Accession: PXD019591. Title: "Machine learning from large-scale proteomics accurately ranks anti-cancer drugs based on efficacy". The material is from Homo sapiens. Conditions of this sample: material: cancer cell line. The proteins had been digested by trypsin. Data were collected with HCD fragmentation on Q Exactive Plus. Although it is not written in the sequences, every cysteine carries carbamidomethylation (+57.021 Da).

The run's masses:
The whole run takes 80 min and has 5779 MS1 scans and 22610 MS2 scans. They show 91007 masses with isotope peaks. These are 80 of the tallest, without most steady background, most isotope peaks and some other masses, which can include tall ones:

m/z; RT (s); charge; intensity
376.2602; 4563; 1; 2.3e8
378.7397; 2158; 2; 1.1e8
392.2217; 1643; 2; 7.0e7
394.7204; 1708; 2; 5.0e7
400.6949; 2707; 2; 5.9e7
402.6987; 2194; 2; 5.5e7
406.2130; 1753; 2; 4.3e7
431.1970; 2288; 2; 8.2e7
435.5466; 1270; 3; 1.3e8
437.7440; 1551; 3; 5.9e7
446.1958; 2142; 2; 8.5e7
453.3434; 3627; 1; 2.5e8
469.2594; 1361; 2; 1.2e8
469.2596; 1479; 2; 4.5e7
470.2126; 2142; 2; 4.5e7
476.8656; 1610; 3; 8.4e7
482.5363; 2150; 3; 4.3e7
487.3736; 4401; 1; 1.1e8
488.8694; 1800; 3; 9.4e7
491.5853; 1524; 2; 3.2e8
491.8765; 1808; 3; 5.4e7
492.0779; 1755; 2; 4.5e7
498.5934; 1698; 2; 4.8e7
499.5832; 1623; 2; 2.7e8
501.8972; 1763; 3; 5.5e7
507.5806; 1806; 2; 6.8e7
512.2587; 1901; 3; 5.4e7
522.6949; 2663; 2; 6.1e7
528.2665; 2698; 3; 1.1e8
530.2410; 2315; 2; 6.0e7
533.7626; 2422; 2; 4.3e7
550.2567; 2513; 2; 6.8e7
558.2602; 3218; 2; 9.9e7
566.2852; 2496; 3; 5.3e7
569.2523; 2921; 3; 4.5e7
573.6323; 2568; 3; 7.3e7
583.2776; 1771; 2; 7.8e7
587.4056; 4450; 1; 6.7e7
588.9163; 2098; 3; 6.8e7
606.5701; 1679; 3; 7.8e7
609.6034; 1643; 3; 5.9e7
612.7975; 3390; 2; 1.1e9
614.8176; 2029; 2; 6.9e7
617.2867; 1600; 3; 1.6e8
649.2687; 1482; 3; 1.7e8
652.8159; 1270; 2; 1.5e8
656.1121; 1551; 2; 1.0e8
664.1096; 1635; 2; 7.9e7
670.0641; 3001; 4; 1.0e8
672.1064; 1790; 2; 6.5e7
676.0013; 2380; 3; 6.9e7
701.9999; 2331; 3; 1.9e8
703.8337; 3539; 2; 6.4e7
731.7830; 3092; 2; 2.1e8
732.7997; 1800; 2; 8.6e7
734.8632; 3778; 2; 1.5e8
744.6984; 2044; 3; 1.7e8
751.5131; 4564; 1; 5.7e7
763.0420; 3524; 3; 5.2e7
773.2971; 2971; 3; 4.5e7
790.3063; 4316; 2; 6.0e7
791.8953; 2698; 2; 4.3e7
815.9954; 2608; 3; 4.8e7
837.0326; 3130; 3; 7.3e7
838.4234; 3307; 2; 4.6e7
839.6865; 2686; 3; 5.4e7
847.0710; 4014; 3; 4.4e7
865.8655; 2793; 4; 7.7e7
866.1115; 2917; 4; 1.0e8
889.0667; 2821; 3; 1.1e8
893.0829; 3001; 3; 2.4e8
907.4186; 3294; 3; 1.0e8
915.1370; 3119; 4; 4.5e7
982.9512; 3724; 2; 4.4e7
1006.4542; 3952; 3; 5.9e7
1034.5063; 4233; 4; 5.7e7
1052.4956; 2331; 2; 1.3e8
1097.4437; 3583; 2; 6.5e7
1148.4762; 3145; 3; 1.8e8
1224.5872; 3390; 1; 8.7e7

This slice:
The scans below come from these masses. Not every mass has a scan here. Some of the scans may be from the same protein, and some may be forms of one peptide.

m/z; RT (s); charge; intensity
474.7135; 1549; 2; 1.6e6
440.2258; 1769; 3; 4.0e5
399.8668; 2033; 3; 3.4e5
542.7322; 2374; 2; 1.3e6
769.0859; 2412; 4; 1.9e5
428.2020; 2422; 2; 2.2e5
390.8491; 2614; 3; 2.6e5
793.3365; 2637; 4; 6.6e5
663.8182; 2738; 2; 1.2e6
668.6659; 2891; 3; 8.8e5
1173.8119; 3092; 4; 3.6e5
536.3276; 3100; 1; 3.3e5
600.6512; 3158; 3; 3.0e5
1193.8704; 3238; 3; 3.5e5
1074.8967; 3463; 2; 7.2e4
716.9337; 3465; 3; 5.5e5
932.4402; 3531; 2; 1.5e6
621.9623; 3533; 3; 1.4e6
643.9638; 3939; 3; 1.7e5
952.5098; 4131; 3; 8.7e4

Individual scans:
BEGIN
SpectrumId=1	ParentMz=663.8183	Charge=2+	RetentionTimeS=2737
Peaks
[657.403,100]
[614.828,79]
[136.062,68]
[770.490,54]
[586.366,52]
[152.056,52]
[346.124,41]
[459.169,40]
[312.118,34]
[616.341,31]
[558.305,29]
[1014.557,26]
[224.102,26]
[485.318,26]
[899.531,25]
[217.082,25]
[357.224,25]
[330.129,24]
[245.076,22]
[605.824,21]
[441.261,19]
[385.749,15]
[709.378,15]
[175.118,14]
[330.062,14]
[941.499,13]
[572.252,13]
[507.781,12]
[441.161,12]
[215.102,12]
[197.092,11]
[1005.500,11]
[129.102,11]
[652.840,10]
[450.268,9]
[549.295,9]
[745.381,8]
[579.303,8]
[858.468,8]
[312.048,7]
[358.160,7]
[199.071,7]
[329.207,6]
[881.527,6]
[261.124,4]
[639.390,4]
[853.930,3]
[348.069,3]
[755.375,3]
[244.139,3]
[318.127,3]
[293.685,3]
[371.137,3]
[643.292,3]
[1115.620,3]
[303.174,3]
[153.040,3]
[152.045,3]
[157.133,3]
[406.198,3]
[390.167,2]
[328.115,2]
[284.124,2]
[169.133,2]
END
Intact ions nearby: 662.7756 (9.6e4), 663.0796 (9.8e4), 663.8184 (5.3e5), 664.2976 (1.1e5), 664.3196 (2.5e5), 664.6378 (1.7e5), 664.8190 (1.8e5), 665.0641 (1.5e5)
Ion assignments: [(175.118, "y1"), (755.375, "y6"), (215.102, "b2"), (330.129, "b3"), (459.169, "b4"), (572.252, "b5"), (643.292, "b6"), (244.139, "y2-H3PO4"), (357.224, "y3-H3PO4"), (485.318, "y4-H3PO4"), (586.366, "y5-H3PO4"), (293.685, "y5-H3PO4(2+)"), (657.403, "y6-H3PO4"), (329.207, "y6-H3PO4(2+)"), (770.490, "y7-H3PO4"), (385.749, "y7-H3PO4(2+)"), (899.531, "y8-H3PO4"), (450.268, "y8-H3PO4(2+)"), (1014.557, "y9-H3PO4"), (507.781, "y9-H3PO4(2+)"), (558.305, "y10-H3PO4(2+)"), (197.092, "b2-H2O"), (312.118, "b3-H2O"), (441.161, "b4-H2O"), (614.828, "precursor-H3PO4(2+)"), (199.071, "int. TD-H2O"), (217.082, "int. TD"), (245.076, "int. DE"), (328.115, "int. TDE-H2O"), (346.124, "int. TDE"), (358.160, "int. DEL")]
Shortlist: {"(+42.01)-ATDELATKLS(+79.97)R": "confident, 99%"}
From: EF-hand domain-containing protein D2 (EFHD2, Q96C19)

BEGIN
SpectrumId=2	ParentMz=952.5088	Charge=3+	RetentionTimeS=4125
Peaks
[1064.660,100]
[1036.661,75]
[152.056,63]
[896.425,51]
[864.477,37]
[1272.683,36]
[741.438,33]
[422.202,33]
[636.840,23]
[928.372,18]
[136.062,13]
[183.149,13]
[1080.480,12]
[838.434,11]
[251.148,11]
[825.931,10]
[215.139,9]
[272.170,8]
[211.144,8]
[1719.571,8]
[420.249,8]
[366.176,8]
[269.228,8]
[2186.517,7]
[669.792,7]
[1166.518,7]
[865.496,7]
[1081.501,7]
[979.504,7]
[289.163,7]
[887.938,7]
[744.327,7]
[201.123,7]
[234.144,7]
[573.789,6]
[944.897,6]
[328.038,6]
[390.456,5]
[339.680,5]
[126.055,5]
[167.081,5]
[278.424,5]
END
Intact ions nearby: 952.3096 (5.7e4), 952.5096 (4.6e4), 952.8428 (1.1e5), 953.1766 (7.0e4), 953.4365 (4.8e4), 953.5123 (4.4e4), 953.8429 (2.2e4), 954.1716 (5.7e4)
Ion assignments: [(234.144, "y2"), (864.477, "y8"), (979.504, "y9"), (1272.683, "y12"), (636.840, "y12(2+)"), (896.425, "y17(2+)"), (741.438, "b7"), (1064.660, "b10"), (201.123, "y4-NH3(2+)"), (1036.661, "a10"), (183.149, "int. PL-CO"), (211.144, "int. PL"), (215.139, "int. TL")]
Shortlist: {"RPPPPPVPLLPPGTS(+79.97)PPVDPFTTLASK": "tentative, 55%", "RPPPPPVPLLPPGT(+79.97)SPPVDPFTTLASK": "doubtful, 5%"}
The fragments leave the site open.
From: Synaptojanin-1 (SYNJ1, O43426), if the peptide is right

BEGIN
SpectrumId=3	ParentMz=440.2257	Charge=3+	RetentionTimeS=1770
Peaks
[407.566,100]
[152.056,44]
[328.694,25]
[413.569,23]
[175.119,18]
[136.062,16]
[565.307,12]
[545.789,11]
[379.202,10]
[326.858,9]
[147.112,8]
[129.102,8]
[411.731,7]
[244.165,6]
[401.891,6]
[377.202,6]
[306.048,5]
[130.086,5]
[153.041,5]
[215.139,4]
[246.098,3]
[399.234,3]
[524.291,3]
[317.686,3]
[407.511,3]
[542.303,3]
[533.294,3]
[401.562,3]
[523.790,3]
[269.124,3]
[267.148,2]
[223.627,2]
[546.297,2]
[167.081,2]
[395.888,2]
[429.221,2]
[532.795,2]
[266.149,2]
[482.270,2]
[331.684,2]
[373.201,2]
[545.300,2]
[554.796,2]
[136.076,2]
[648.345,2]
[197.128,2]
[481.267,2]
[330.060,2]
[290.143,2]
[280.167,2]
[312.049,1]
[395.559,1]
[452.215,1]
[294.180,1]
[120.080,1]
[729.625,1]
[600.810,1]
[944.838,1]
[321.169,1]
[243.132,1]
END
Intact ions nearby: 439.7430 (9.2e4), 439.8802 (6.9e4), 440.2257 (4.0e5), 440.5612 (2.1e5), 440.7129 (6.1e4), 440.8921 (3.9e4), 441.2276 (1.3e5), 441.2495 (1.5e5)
Ion assignments: [(175.119, "y1"), (290.143, "y2"), (223.627, "y3(2+)"), (280.167, "y4(2+)"), (328.694, "y5(2+)"), (243.132, "b2"), (399.234, "b3"), (429.221, "y3-NH3"), (542.303, "y4-NH3"), (411.731, "y7-H3PO4(2+)"), (452.215, "y7-NH3(2+)"), (565.307, "b5-H3PO4"), (331.684, "b6-H3PO4(2+)"), (523.790, "b9-H3PO4(2+)"), (215.139, "a2"), (407.566, "precursor-H3PO4(3+)"), (482.270, "int. PIRD"), (524.291, "b9-H3PO4(2+) isotope")]
Shortlist: {"LERPS(+79.97)PIRDR": "confident, 99%"}
From: RNA-binding protein 15 (RBM15, Q96T37)

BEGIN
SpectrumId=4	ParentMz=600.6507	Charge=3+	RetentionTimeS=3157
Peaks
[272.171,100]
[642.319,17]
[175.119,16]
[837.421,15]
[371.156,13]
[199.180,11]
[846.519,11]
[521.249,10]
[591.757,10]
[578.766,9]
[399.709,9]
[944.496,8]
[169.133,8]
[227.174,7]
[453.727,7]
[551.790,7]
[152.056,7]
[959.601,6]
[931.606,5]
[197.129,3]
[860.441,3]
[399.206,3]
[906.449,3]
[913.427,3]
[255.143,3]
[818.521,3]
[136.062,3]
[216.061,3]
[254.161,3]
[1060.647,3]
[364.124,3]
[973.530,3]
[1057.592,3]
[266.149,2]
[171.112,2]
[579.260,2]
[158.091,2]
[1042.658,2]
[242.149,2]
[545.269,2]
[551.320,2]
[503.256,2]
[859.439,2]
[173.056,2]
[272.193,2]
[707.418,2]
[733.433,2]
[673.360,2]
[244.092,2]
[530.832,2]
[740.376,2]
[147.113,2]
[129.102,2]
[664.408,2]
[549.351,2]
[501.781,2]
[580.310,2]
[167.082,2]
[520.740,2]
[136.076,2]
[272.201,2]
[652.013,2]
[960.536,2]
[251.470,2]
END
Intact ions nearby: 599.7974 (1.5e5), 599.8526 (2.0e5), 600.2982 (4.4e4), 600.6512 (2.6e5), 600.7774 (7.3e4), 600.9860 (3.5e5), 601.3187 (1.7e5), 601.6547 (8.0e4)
Ion assignments: [(175.119, "y1"), (272.171, "y2"), (545.269, "y5"), (642.319, "y6"), (227.174, "b2"), (944.496, "b8"), (158.091, "y1-NH3"), (254.161, "y2-H2O"), (255.143, "y2-NH3"), (549.351, "b5-H3PO4"), (733.433, "b7-H3PO4"), (846.519, "b8-H3PO4"), (959.601, "b9-H3PO4"), (1060.647, "b10-H3PO4"), (530.832, "b10-H3PO4(2+)"), (199.180, "a2"), (173.056, "int. GD"), (371.156, "int. PTGD")]
Shortlist: {"LLS(+79.97)PRPSLLTPTGDPR": "fairly confident, 85%", "LLSPRPS(+79.97)LLTPTGDPR": "doubtful, 15%"}
The fragments leave the site open.
From: Nuclear receptor corepressor 2 (NCOR2, Q9Y618)

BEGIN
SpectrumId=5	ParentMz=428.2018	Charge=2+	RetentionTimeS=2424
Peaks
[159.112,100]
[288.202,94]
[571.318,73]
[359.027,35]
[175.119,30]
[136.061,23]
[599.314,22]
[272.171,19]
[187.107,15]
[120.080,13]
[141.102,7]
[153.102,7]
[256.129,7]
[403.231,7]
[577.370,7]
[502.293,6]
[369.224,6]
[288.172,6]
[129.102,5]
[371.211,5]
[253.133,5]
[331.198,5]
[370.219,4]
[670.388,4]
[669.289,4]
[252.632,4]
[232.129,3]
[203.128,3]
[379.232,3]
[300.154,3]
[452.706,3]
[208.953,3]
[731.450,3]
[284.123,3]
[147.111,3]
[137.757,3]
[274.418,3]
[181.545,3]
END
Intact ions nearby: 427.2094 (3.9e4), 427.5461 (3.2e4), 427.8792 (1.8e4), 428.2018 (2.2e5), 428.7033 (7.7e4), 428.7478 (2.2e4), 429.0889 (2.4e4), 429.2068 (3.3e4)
Ion assignments: [(175.119, "y1"), (288.202, "y2"), (403.231, "y3"), (502.293, "y4"), (669.289, "y5"), (187.107, "b2"), (571.318, "y5-H3PO4"), (670.388, "y6-H3PO4"), (256.129, "b3-H3PO4"), (159.112, "a2")]
Shortlist: {"SVS(+79.97)VDIR": "confident, 99%"}
From: Ankyrin repeat domain-containing protein 11 (ANKRD11, Q6UB99)

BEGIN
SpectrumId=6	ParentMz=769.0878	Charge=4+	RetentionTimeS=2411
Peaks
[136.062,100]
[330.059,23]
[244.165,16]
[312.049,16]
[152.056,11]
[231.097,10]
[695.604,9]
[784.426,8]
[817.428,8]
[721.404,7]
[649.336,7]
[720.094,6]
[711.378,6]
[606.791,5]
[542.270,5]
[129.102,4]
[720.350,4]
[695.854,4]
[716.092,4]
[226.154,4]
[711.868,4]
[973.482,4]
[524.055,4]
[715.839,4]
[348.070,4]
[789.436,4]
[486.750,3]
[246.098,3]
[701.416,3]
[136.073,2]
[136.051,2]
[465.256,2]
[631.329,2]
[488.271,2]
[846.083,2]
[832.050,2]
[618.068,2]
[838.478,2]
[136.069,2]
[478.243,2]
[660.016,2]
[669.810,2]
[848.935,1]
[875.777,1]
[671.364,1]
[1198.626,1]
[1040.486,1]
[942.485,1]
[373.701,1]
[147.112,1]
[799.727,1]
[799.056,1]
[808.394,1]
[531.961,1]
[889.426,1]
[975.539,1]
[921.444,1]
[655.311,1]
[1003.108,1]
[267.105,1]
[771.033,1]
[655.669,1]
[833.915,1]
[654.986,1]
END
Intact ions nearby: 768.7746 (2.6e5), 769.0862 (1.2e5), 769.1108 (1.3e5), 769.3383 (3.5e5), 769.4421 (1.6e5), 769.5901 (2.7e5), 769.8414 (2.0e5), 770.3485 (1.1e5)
Ion assignments: [(147.112, "y1"), (244.165, "y2"), (701.416, "y7"), (838.478, "y8"), (975.539, "y9"), (488.271, "y9(2+)"), (721.404, "y13(2+)"), (465.256, "b5"), (649.336, "b7"), (373.701, "b8(2+)"), (817.428, "b9"), (129.102, "y1-H2O"), (226.154, "y2-H2O"), (784.426, "y15-H3PO4(2+)"), (848.935, "y16-H3PO4(2+)"), (889.426, "y16-NH3(2+)"), (631.329, "b7-H2O"), (789.436, "a9")]
Shortlist: {"GPGPRPSPAS(+79.97)S(+79.97)QEGS(+79.97)PQLQHHSSGILPK": "leaning, 75%"}
From: PH and SEC7 domain-containing protein 4 (PSD4, Q8NDX1), if the peptide is right

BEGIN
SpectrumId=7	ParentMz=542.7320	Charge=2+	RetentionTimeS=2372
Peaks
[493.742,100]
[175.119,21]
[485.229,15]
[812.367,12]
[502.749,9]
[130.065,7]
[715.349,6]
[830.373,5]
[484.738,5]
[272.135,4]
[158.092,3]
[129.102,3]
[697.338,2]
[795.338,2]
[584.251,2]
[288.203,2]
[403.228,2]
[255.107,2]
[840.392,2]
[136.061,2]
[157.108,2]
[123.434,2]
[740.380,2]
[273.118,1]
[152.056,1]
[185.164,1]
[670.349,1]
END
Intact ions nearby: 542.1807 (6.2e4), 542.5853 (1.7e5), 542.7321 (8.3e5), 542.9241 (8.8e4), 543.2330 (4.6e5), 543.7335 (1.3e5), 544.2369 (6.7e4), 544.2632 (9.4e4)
Ion assignments: [(175.119, "y1"), (403.228, "y3"), (272.135, "b2"), (157.108, "y1-H2O"), (158.092, "y1-NH3"), (273.118, "y2-NH3"), (715.349, "y6-H3PO4"), (830.373, "y7-H3PO4"), (255.107, "b2-NH3"), (584.251, "b5-H3PO4"), (697.338, "b6-H3PO4"), (812.367, "b7-H3PO4"), (493.742, "precursor-H3PO4(2+)")]
Shortlist: {"RDGWS(+79.97)LDR": "confident, 99%"}
From: RNA-binding protein 15 (RBM15, Q96T37)

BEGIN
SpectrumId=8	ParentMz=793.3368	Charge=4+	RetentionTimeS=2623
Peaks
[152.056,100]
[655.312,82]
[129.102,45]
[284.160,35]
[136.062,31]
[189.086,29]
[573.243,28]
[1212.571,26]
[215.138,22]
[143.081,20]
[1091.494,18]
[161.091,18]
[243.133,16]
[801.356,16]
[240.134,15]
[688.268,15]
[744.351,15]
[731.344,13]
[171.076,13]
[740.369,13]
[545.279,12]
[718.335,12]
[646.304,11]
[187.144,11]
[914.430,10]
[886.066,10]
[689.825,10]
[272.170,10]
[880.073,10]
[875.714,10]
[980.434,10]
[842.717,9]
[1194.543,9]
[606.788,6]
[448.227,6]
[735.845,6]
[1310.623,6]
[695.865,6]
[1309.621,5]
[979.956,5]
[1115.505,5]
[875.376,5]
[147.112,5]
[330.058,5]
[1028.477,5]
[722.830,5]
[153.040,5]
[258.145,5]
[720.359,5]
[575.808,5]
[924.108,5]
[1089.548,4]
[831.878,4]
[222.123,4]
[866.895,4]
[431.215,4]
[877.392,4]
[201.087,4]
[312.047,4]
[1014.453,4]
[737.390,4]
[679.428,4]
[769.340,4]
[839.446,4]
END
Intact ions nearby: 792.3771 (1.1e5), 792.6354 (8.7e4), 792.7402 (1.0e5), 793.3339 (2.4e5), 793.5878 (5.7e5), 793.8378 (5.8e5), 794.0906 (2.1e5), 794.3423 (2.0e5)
Ion assignments: [(147.112, "y1"), (573.243, "y4"), (688.268, "y5"), (801.356, "y6"), (914.430, "y7"), (1028.477, "y8"), (1115.505, "y9"), (1212.571, "y10"), (606.788, "y10(2+)"), (1309.621, "y11"), (655.312, "y11(2+)"), (189.086, "b2"), (431.215, "b4"), (129.102, "y1-H2O"), (258.145, "y2-H2O"), (1194.543, "y10-H2O"), (646.304, "y11-H2O(2+)"), (689.825, "y12-H3PO4(2+)"), (171.076, "b2-H2O"), (284.160, "b3-H2O"), (161.091, "a2"), (1310.623, "y11 isotope")]
Shortlist: {"STLESEKPGS(+79.97)PEAAETS(+79.97)PPSNIIDHCEK": "leaning, 75%", "STLES(+79.97)EKPGSPEAAETS(+79.97)PPSNIIDHCEK": "doubtful, 10%"}
The fragments leave the site open.
From: Remodeling and spacing factor 1 (RSF1, Q96T23)

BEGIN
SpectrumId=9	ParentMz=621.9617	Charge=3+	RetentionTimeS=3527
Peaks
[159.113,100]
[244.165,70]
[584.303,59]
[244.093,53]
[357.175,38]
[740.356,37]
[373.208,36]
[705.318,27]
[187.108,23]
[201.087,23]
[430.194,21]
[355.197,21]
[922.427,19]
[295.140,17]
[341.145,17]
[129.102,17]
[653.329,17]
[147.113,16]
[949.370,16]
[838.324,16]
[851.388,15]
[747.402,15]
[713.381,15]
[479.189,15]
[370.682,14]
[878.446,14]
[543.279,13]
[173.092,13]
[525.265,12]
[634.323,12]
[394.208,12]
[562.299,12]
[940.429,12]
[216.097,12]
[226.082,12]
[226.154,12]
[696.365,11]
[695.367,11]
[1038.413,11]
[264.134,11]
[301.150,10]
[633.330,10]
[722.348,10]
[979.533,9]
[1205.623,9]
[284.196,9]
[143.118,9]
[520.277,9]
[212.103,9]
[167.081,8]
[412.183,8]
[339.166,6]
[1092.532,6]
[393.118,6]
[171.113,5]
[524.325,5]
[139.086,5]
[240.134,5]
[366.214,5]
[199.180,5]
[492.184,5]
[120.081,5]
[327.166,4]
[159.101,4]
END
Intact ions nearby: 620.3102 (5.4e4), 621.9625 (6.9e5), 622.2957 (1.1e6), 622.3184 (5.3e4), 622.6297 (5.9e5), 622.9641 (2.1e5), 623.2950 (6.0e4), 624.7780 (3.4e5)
Ion assignments: [(147.113, "y1"), (244.165, "y2"), (373.208, "y3"), (584.303, "y5"), (1038.413, "y9"), (187.108, "b2"), (301.150, "b3"), (430.194, "b4"), (543.279, "b5"), (713.381, "b7"), (129.102, "y1-H2O"), (226.154, "y2-H2O"), (355.197, "y3-H2O"), (653.329, "y6-H3PO4"), (327.166, "y6-H3PO4(2+)"), (740.356, "y7-H3PO4"), (370.682, "y7-H3PO4(2+)"), (949.370, "y8-H2O"), (940.429, "y9-H3PO4"), (412.183, "b4-H2O"), (525.265, "b5-H2O"), (695.367, "b7-H2O"), (159.113, "a2"), (143.118, "int. LG-CO"), (171.113, "int. LG"), (173.092, "int. AE-CO"), (201.087, "int. AE"), (212.103, "int. PN"), (216.097, "int. NE-CO"), (226.082, "int. NE-H2O"), (244.093, "int. NE"), (284.196, "int. ILG"), (339.166, "int. NEI-H2O"), (341.145, "int. PNE"), (357.175, "int. NEI")]
Shortlist: {"SVNEILGLAESS(+79.97)PNEPK": "confident, 98%"}
From: Caspase activity and apoptosis inhibitor 1 (CAAP1, Q9H8G2)

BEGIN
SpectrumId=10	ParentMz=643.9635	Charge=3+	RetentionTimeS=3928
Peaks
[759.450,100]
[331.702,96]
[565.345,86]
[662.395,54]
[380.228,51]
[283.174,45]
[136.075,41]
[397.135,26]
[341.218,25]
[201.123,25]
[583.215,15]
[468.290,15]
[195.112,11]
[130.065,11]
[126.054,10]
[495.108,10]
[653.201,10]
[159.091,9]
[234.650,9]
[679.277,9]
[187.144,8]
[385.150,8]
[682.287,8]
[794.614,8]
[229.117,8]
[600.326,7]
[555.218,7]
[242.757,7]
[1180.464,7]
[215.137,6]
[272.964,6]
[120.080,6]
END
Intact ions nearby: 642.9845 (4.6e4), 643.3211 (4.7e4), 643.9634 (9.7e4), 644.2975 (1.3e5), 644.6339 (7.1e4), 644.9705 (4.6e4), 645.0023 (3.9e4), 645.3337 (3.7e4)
Ion assignments: [(468.290, "y4"), (234.650, "y4(2+)"), (565.345, "y5"), (283.174, "y5(2+)"), (662.395, "y6"), (331.702, "y6(2+)"), (759.450, "y7"), (380.228, "y7(2+)"), (229.117, "b2"), (201.123, "a2"), (195.112, "int. PP"), (495.108, "int. PDS(+79.97)D"), (136.075, "imm(Y)"), (159.091, "imm(W)")]
Shortlist: {"DLYPDS(+79.97)DWVPPPPPVR": "leaning, 70%", "DLY(+79.97)PDSDWVPPPPPVR": "doubtful, 15%"}
The fragments leave the site open.
From: RNA-binding protein 15 (RBM15, Q96T37)

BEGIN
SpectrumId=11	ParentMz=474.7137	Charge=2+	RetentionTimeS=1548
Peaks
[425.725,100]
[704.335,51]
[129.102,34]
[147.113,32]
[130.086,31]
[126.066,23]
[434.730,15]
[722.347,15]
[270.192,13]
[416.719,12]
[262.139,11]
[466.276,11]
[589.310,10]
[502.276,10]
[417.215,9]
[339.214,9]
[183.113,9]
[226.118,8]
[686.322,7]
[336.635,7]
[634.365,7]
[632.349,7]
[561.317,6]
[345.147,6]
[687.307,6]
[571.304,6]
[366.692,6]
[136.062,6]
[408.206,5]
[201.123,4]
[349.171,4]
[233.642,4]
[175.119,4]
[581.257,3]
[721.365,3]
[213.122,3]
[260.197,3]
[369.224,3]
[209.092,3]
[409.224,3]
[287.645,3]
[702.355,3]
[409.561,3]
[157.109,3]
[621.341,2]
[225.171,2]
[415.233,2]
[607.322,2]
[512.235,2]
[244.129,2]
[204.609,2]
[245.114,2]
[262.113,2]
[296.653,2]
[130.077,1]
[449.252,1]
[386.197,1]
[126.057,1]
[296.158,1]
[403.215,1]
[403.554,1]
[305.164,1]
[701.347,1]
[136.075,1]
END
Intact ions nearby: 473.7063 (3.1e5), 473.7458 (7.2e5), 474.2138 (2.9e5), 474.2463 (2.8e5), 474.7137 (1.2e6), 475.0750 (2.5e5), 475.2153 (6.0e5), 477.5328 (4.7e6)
Ion assignments: [(147.113, "y1"), (262.139, "y2"), (349.171, "y3"), (512.235, "y4"), (270.192, "b2"), (129.102, "y1-H2O"), (130.086, "y1-NH3"), (244.129, "y2-H2O"), (245.114, "y2-NH3"), (581.257, "y5-H3PO4"), (339.214, "b3-H3PO4"), (502.276, "b4-H3PO4"), (589.310, "b5-H3PO4"), (704.335, "b6-H3PO4"), (425.725, "precursor-H3PO4(2+)"), (136.075, "imm(Y)")]
Shortlist: {"RLS(+79.97)YSDK": "confident, 99%"}
From: Protein kinase C delta type (PRKCD, Q05655)

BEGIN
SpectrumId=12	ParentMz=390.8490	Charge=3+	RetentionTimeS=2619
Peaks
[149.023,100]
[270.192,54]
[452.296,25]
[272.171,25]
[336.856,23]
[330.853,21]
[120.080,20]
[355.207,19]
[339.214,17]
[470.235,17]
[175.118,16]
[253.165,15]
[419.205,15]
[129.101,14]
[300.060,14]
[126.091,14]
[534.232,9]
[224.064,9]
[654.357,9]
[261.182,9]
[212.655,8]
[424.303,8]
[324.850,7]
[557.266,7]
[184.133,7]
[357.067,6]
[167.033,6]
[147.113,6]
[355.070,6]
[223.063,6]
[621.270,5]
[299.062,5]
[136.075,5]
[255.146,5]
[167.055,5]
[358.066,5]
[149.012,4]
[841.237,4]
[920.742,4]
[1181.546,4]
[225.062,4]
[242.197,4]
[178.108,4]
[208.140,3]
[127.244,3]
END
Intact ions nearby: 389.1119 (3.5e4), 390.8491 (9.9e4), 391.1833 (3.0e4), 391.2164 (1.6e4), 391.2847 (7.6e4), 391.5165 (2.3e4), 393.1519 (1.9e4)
Ion assignments: [(175.118, "y1"), (272.171, "y2"), (419.205, "y3"), (534.232, "y4"), (621.270, "y5"), (270.192, "b2"), (255.146, "y2-NH3"), (355.207, "y3-CH4SO"), (470.235, "y4-CH4SO"), (557.266, "y5-CH4SO"), (253.165, "b2-NH3"), (339.214, "b3-H3PO4"), (452.296, "b4-H3PO4"), (654.357, "b6-H3PO4"), (242.197, "a2")]
Shortlist: {"RIS(+79.97)LSDM(+15.99)PR": "fairly confident, 95%"}
From: MYND-type zinc finger-containing chromatin reader ZMYND8 (ZMYND8, Q9ULU4)

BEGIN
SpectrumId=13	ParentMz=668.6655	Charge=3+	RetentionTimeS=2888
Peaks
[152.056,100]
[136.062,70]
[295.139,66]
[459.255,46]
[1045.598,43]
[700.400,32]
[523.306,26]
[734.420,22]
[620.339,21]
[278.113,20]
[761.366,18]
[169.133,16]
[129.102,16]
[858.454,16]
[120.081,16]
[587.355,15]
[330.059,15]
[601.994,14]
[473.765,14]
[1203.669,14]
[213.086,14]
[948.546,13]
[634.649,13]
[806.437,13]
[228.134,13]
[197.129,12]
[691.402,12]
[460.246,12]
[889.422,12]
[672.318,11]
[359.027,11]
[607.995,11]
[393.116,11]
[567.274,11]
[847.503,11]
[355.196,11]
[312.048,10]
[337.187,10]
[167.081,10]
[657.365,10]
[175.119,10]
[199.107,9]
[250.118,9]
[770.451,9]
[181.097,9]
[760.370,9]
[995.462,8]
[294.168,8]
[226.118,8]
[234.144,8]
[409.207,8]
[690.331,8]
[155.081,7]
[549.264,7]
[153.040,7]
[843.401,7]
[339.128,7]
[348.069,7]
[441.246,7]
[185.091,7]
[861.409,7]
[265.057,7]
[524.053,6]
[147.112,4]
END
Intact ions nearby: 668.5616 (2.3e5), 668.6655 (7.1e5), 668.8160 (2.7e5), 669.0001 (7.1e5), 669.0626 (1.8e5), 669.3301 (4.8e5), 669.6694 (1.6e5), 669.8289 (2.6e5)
Ion assignments: [(147.112, "y1"), (234.144, "y2"), (459.255, "y4"), (587.355, "y5"), (734.420, "y6"), (847.503, "y7"), (948.546, "y8"), (1045.598, "y9"), (523.306, "y9(2+)"), (1203.669, "y11"), (700.400, "y13(2+)"), (806.437, "y15(2+)"), (265.057, "b2"), (393.116, "b3"), (129.102, "y1-H2O"), (441.246, "y4-H2O"), (691.402, "y13-H2O(2+)"), (167.081, "b2-H3PO4"), (295.139, "b3-H3PO4"), (861.409, "b9-H3PO4"), (355.196, "int. PVGT"), (409.207, "int. PDPV"), (567.274, "int. PDPVGT"), (120.081, "imm(F)")]
Shortlist: {"S(+79.97)PQPDPVGTPTIFKPQSK": "confident, 99%"}
From: Proliferation marker protein Ki-67 (MKI67, P46013)

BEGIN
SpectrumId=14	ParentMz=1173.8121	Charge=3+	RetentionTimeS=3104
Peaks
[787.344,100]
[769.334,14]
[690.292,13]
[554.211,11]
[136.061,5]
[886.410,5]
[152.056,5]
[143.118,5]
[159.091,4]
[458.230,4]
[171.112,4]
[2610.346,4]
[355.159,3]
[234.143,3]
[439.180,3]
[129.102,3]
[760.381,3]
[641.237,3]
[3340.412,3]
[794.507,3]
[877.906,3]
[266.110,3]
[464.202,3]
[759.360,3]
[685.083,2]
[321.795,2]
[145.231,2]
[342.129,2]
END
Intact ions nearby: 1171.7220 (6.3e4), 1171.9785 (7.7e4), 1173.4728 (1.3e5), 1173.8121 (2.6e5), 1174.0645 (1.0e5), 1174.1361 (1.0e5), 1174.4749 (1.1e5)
Ion assignments: [(234.143, "y2"), (464.202, "y4"), (690.292, "y6"), (787.344, "y7"), (886.410, "y8"), (171.112, "b2"), (129.102, "y1-H2O"), (769.334, "y7-H2O"), (355.159, "b4-H2O"), (143.118, "a2"), (342.129, "int. PED"), (439.180, "int. PPED"), (554.211, "int. PPEDD"), (641.237, "int. PPEDDS"), (159.091, "imm(W)")]
Shortlist: {"AVSDWIDEQEKGSSEQAES(+79.97)DNMDVPPEDDSK isolated at M+2": "doubtful, 20%", "AVS(+79.97)DWIDEQEKGSSEQAESDNMDVPPEDDSK isolated at M+2": "doubtful, 15%", "AVSDWIDEQEKGS(+79.97)SEQAESDNMDVPPEDDSK isolated at M+2": "doubtful, 10%", "AVSDWIDEQEKGSS(+79.97)EQAESDNMDVPPEDDSK isolated at M+2": "doubtful, 10%"}
The fragments leave the site open.
From: Interleukin enhancer-binding factor 3 (ILF3, Q12906), if the peptide is right

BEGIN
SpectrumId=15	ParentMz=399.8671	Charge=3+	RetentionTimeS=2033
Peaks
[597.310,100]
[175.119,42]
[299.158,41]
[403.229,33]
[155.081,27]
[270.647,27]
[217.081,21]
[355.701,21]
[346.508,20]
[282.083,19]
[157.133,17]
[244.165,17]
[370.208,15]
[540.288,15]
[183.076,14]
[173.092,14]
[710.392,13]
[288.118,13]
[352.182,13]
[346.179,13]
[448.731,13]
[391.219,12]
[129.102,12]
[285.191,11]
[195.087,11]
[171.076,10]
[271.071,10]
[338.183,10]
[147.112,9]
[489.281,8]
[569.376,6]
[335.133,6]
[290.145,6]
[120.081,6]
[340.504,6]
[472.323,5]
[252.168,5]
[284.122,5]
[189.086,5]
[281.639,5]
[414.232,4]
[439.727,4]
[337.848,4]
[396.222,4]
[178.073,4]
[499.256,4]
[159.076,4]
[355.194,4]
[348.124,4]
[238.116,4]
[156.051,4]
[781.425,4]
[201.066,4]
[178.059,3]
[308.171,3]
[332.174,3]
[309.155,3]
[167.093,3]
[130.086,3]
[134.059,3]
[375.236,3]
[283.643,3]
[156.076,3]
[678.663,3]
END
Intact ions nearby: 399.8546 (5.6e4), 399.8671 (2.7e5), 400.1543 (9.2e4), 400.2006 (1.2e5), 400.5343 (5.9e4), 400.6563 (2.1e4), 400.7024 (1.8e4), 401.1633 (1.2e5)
Ion assignments: [(175.119, "y1"), (290.145, "y2"), (403.229, "y3"), (540.288, "y4"), (270.647, "y4(2+)"), (597.310, "y5"), (299.158, "y5(2+)"), (710.392, "y6"), (355.701, "y6(2+)"), (781.425, "y7"), (391.219, "y7(2+)"), (448.731, "y8(2+)"), (499.256, "y9(2+)"), (439.727, "y8-H2O(2+)"), (183.076, "b2-H2O"), (284.122, "b3-H2O"), (173.092, "a2"), (167.093, "int. GH-CO"), (189.086, "int. TD-CO"), (195.087, "int. GH"), (217.081, "int. TD"), (288.118, "int. ATD"), (308.171, "int. IGH")]
Shortlist: {"EATDAIGHLDR": "confident, 99%"}
From: Interleukin enhancer-binding factor 3 (ILF3, Q12906)

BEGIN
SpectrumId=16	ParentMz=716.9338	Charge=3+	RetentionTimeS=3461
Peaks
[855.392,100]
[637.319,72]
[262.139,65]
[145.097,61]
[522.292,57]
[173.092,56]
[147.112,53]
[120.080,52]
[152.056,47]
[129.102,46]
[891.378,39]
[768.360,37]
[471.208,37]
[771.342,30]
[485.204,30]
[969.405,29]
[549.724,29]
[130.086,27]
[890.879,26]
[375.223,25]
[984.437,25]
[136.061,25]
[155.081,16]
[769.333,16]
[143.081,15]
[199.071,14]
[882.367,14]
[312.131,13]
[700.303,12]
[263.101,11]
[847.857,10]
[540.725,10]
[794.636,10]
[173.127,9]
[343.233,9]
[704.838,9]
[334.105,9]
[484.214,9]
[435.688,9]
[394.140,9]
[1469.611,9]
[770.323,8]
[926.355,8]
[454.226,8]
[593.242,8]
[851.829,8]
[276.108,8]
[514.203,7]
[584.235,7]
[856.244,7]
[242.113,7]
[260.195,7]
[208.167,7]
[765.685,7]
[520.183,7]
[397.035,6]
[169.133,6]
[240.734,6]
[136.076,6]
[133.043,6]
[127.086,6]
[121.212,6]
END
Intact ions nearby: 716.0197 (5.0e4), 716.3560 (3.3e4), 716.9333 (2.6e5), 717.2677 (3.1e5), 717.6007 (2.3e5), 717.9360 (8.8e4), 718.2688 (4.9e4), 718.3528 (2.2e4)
Ion assignments: [(147.112, "y1"), (262.139, "y2"), (375.223, "y3"), (522.292, "y4"), (637.319, "y5"), (768.360, "y6"), (855.392, "y7"), (984.437, "y8"), (173.092, "b2"), (484.214, "b5"), (129.102, "y1-H2O"), (130.086, "y1-NH3"), (155.081, "b2-H2O"), (242.113, "b3-H2O"), (700.303, "b7-H3PO4"), (771.342, "b8-H3PO4"), (145.097, "a2"), (263.101, "int. DF"), (312.131, "int. SSH"), (334.105, "int. SMD"), (394.140, "int. MDF"), (120.080, "imm(F)")]
Shortlist: {"ATSSHFS(+79.97)AS(+79.97)EESMDFLDK": "fairly confident, 85%", "ATSS(+79.97)HFSAS(+79.97)EESMDFLDK": "doubtful, 5%", "ATS(+79.97)SHFSAS(+79.97)EESMDFLDK": "doubtful, 5%"}
The fragments leave the site open.
From: MYND-type zinc finger-containing chromatin reader ZMYND8 (ZMYND8, Q9ULU4)

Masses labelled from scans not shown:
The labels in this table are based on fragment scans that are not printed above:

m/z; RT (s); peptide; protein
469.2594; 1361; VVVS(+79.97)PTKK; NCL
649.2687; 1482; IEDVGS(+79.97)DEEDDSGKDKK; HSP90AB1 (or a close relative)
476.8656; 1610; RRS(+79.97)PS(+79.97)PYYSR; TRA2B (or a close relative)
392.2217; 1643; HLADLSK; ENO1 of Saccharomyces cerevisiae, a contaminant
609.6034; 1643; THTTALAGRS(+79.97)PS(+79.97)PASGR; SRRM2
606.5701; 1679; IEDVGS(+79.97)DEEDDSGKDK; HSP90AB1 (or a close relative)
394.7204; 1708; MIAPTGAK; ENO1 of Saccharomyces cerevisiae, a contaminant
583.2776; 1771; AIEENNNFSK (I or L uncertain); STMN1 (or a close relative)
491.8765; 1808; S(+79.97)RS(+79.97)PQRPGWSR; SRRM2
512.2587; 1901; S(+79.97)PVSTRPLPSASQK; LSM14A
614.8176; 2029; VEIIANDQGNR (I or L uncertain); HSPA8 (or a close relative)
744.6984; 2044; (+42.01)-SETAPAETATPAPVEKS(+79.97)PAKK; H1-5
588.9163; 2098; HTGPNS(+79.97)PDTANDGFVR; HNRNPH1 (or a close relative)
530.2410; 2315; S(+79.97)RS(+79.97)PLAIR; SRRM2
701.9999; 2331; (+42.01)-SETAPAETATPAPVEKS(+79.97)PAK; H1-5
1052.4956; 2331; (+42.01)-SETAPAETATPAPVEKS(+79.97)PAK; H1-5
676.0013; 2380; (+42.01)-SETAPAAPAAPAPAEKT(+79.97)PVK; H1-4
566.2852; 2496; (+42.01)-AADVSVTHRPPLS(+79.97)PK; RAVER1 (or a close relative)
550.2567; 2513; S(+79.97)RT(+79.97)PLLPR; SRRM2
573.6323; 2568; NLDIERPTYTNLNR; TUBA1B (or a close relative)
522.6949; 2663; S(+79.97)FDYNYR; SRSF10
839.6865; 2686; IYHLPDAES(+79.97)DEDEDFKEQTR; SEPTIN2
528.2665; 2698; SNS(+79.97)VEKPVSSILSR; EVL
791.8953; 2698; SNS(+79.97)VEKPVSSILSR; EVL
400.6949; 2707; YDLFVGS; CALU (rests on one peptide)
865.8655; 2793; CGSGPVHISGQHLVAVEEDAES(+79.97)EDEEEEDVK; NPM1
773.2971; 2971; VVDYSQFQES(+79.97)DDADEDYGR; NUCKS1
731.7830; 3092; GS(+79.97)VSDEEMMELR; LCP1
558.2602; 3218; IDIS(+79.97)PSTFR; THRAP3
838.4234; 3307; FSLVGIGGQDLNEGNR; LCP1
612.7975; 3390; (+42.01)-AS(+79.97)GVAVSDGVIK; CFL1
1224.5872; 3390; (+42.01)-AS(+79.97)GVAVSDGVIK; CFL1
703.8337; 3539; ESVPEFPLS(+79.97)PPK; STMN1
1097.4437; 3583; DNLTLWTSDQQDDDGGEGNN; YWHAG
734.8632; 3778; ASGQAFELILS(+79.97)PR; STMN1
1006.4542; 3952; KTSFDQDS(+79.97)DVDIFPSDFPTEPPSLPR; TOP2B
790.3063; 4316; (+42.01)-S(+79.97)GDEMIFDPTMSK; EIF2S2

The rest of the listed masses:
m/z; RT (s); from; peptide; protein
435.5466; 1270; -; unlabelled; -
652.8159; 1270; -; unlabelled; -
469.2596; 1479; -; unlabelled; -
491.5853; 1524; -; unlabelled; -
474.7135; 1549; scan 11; RLS(+79.97)YSDK; PRKCD
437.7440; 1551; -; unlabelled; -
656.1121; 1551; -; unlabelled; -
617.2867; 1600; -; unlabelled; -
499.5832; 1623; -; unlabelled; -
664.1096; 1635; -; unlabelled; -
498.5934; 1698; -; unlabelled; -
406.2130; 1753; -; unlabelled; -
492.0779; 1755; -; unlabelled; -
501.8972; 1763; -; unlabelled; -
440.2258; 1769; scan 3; LERPS(+79.97)PIRDR; RBM15
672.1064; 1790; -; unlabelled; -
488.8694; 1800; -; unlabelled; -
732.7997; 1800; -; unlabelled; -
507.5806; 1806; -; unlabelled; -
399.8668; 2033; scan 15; EATDAIGHLDR; ILF3
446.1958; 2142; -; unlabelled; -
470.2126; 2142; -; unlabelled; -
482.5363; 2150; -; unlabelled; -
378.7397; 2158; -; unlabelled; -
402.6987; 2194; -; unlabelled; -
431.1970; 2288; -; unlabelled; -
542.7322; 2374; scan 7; RDGWS(+79.97)LDR; RBM15
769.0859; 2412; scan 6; GPGPRPSPAS(+79.97)S(+79.97)QEGS(+79.97)PQLQHHSSGILPK (uncertain); PSD4, if the peptide is right
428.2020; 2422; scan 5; SVS(+79.97)VDIR; ANKRD11
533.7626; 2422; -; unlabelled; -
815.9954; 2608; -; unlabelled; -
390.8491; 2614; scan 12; RIS(+79.97)LSDM(+15.99)PR; ZMYND8
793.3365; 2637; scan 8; STLESEKPGS(+79.97)PEAAETS(+79.97)PPSNIIDHCEK (site uncertain); RSF1
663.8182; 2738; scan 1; (+42.01)-ATDELATKLS(+79.97)R; EFHD2
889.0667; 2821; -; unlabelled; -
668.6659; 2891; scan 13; S(+79.97)PQPDPVGTPTIFKPQSK; MKI67
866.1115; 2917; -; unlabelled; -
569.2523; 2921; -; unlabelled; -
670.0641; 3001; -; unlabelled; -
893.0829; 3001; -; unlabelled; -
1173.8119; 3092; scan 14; AVSDWIDEQEKGSSEQAES(+79.97)DNMDVPPEDDSK isolated at M+2 (only a guess); ILF3, if the peptide is right
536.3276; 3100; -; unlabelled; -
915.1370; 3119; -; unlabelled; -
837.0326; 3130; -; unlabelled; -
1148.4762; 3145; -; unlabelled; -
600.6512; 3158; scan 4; LLS(+79.97)PRPSLLTPTGDPR (site uncertain); NCOR2
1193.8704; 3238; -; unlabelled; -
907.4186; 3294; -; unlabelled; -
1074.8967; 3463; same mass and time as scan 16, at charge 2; ATSSHFS(+79.97)AS(+79.97)EESMDFLDK (site uncertain); ZMYND8
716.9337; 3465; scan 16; ATSSHFS(+79.97)AS(+79.97)EESMDFLDK (site uncertain); ZMYND8
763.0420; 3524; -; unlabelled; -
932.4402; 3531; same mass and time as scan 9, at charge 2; SVNEILGLAESS(+79.97)PNEPK; CAAP1
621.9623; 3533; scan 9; SVNEILGLAESS(+79.97)PNEPK; CAAP1
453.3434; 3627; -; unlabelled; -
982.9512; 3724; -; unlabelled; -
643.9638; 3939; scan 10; DLYPDS(+79.97)DWVPPPPPVR (site uncertain); RBM15
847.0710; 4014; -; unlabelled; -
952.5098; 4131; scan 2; RPPPPPVPLLPPGTS(+79.97)PPVDPFTTLASK (uncertain); SYNJ1, if the peptide is right
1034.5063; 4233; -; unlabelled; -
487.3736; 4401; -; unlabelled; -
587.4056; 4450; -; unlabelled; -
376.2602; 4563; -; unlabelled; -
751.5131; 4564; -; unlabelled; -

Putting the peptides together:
- Scans 3, 7 and 10: 3 peptides of RNA-binding protein 15 (RBM15, Q96T37). These scans cover residues 579-594, 618-625 and 696-705 of its 977 residues.
- Scans 12 and 16: 2 peptides of MYND-type zinc finger-containing chromatin reader ZMYND8 (ZMYND8, Q9ULU4). These scans cover residues 423-431 and 454-471 of its 1186 residues.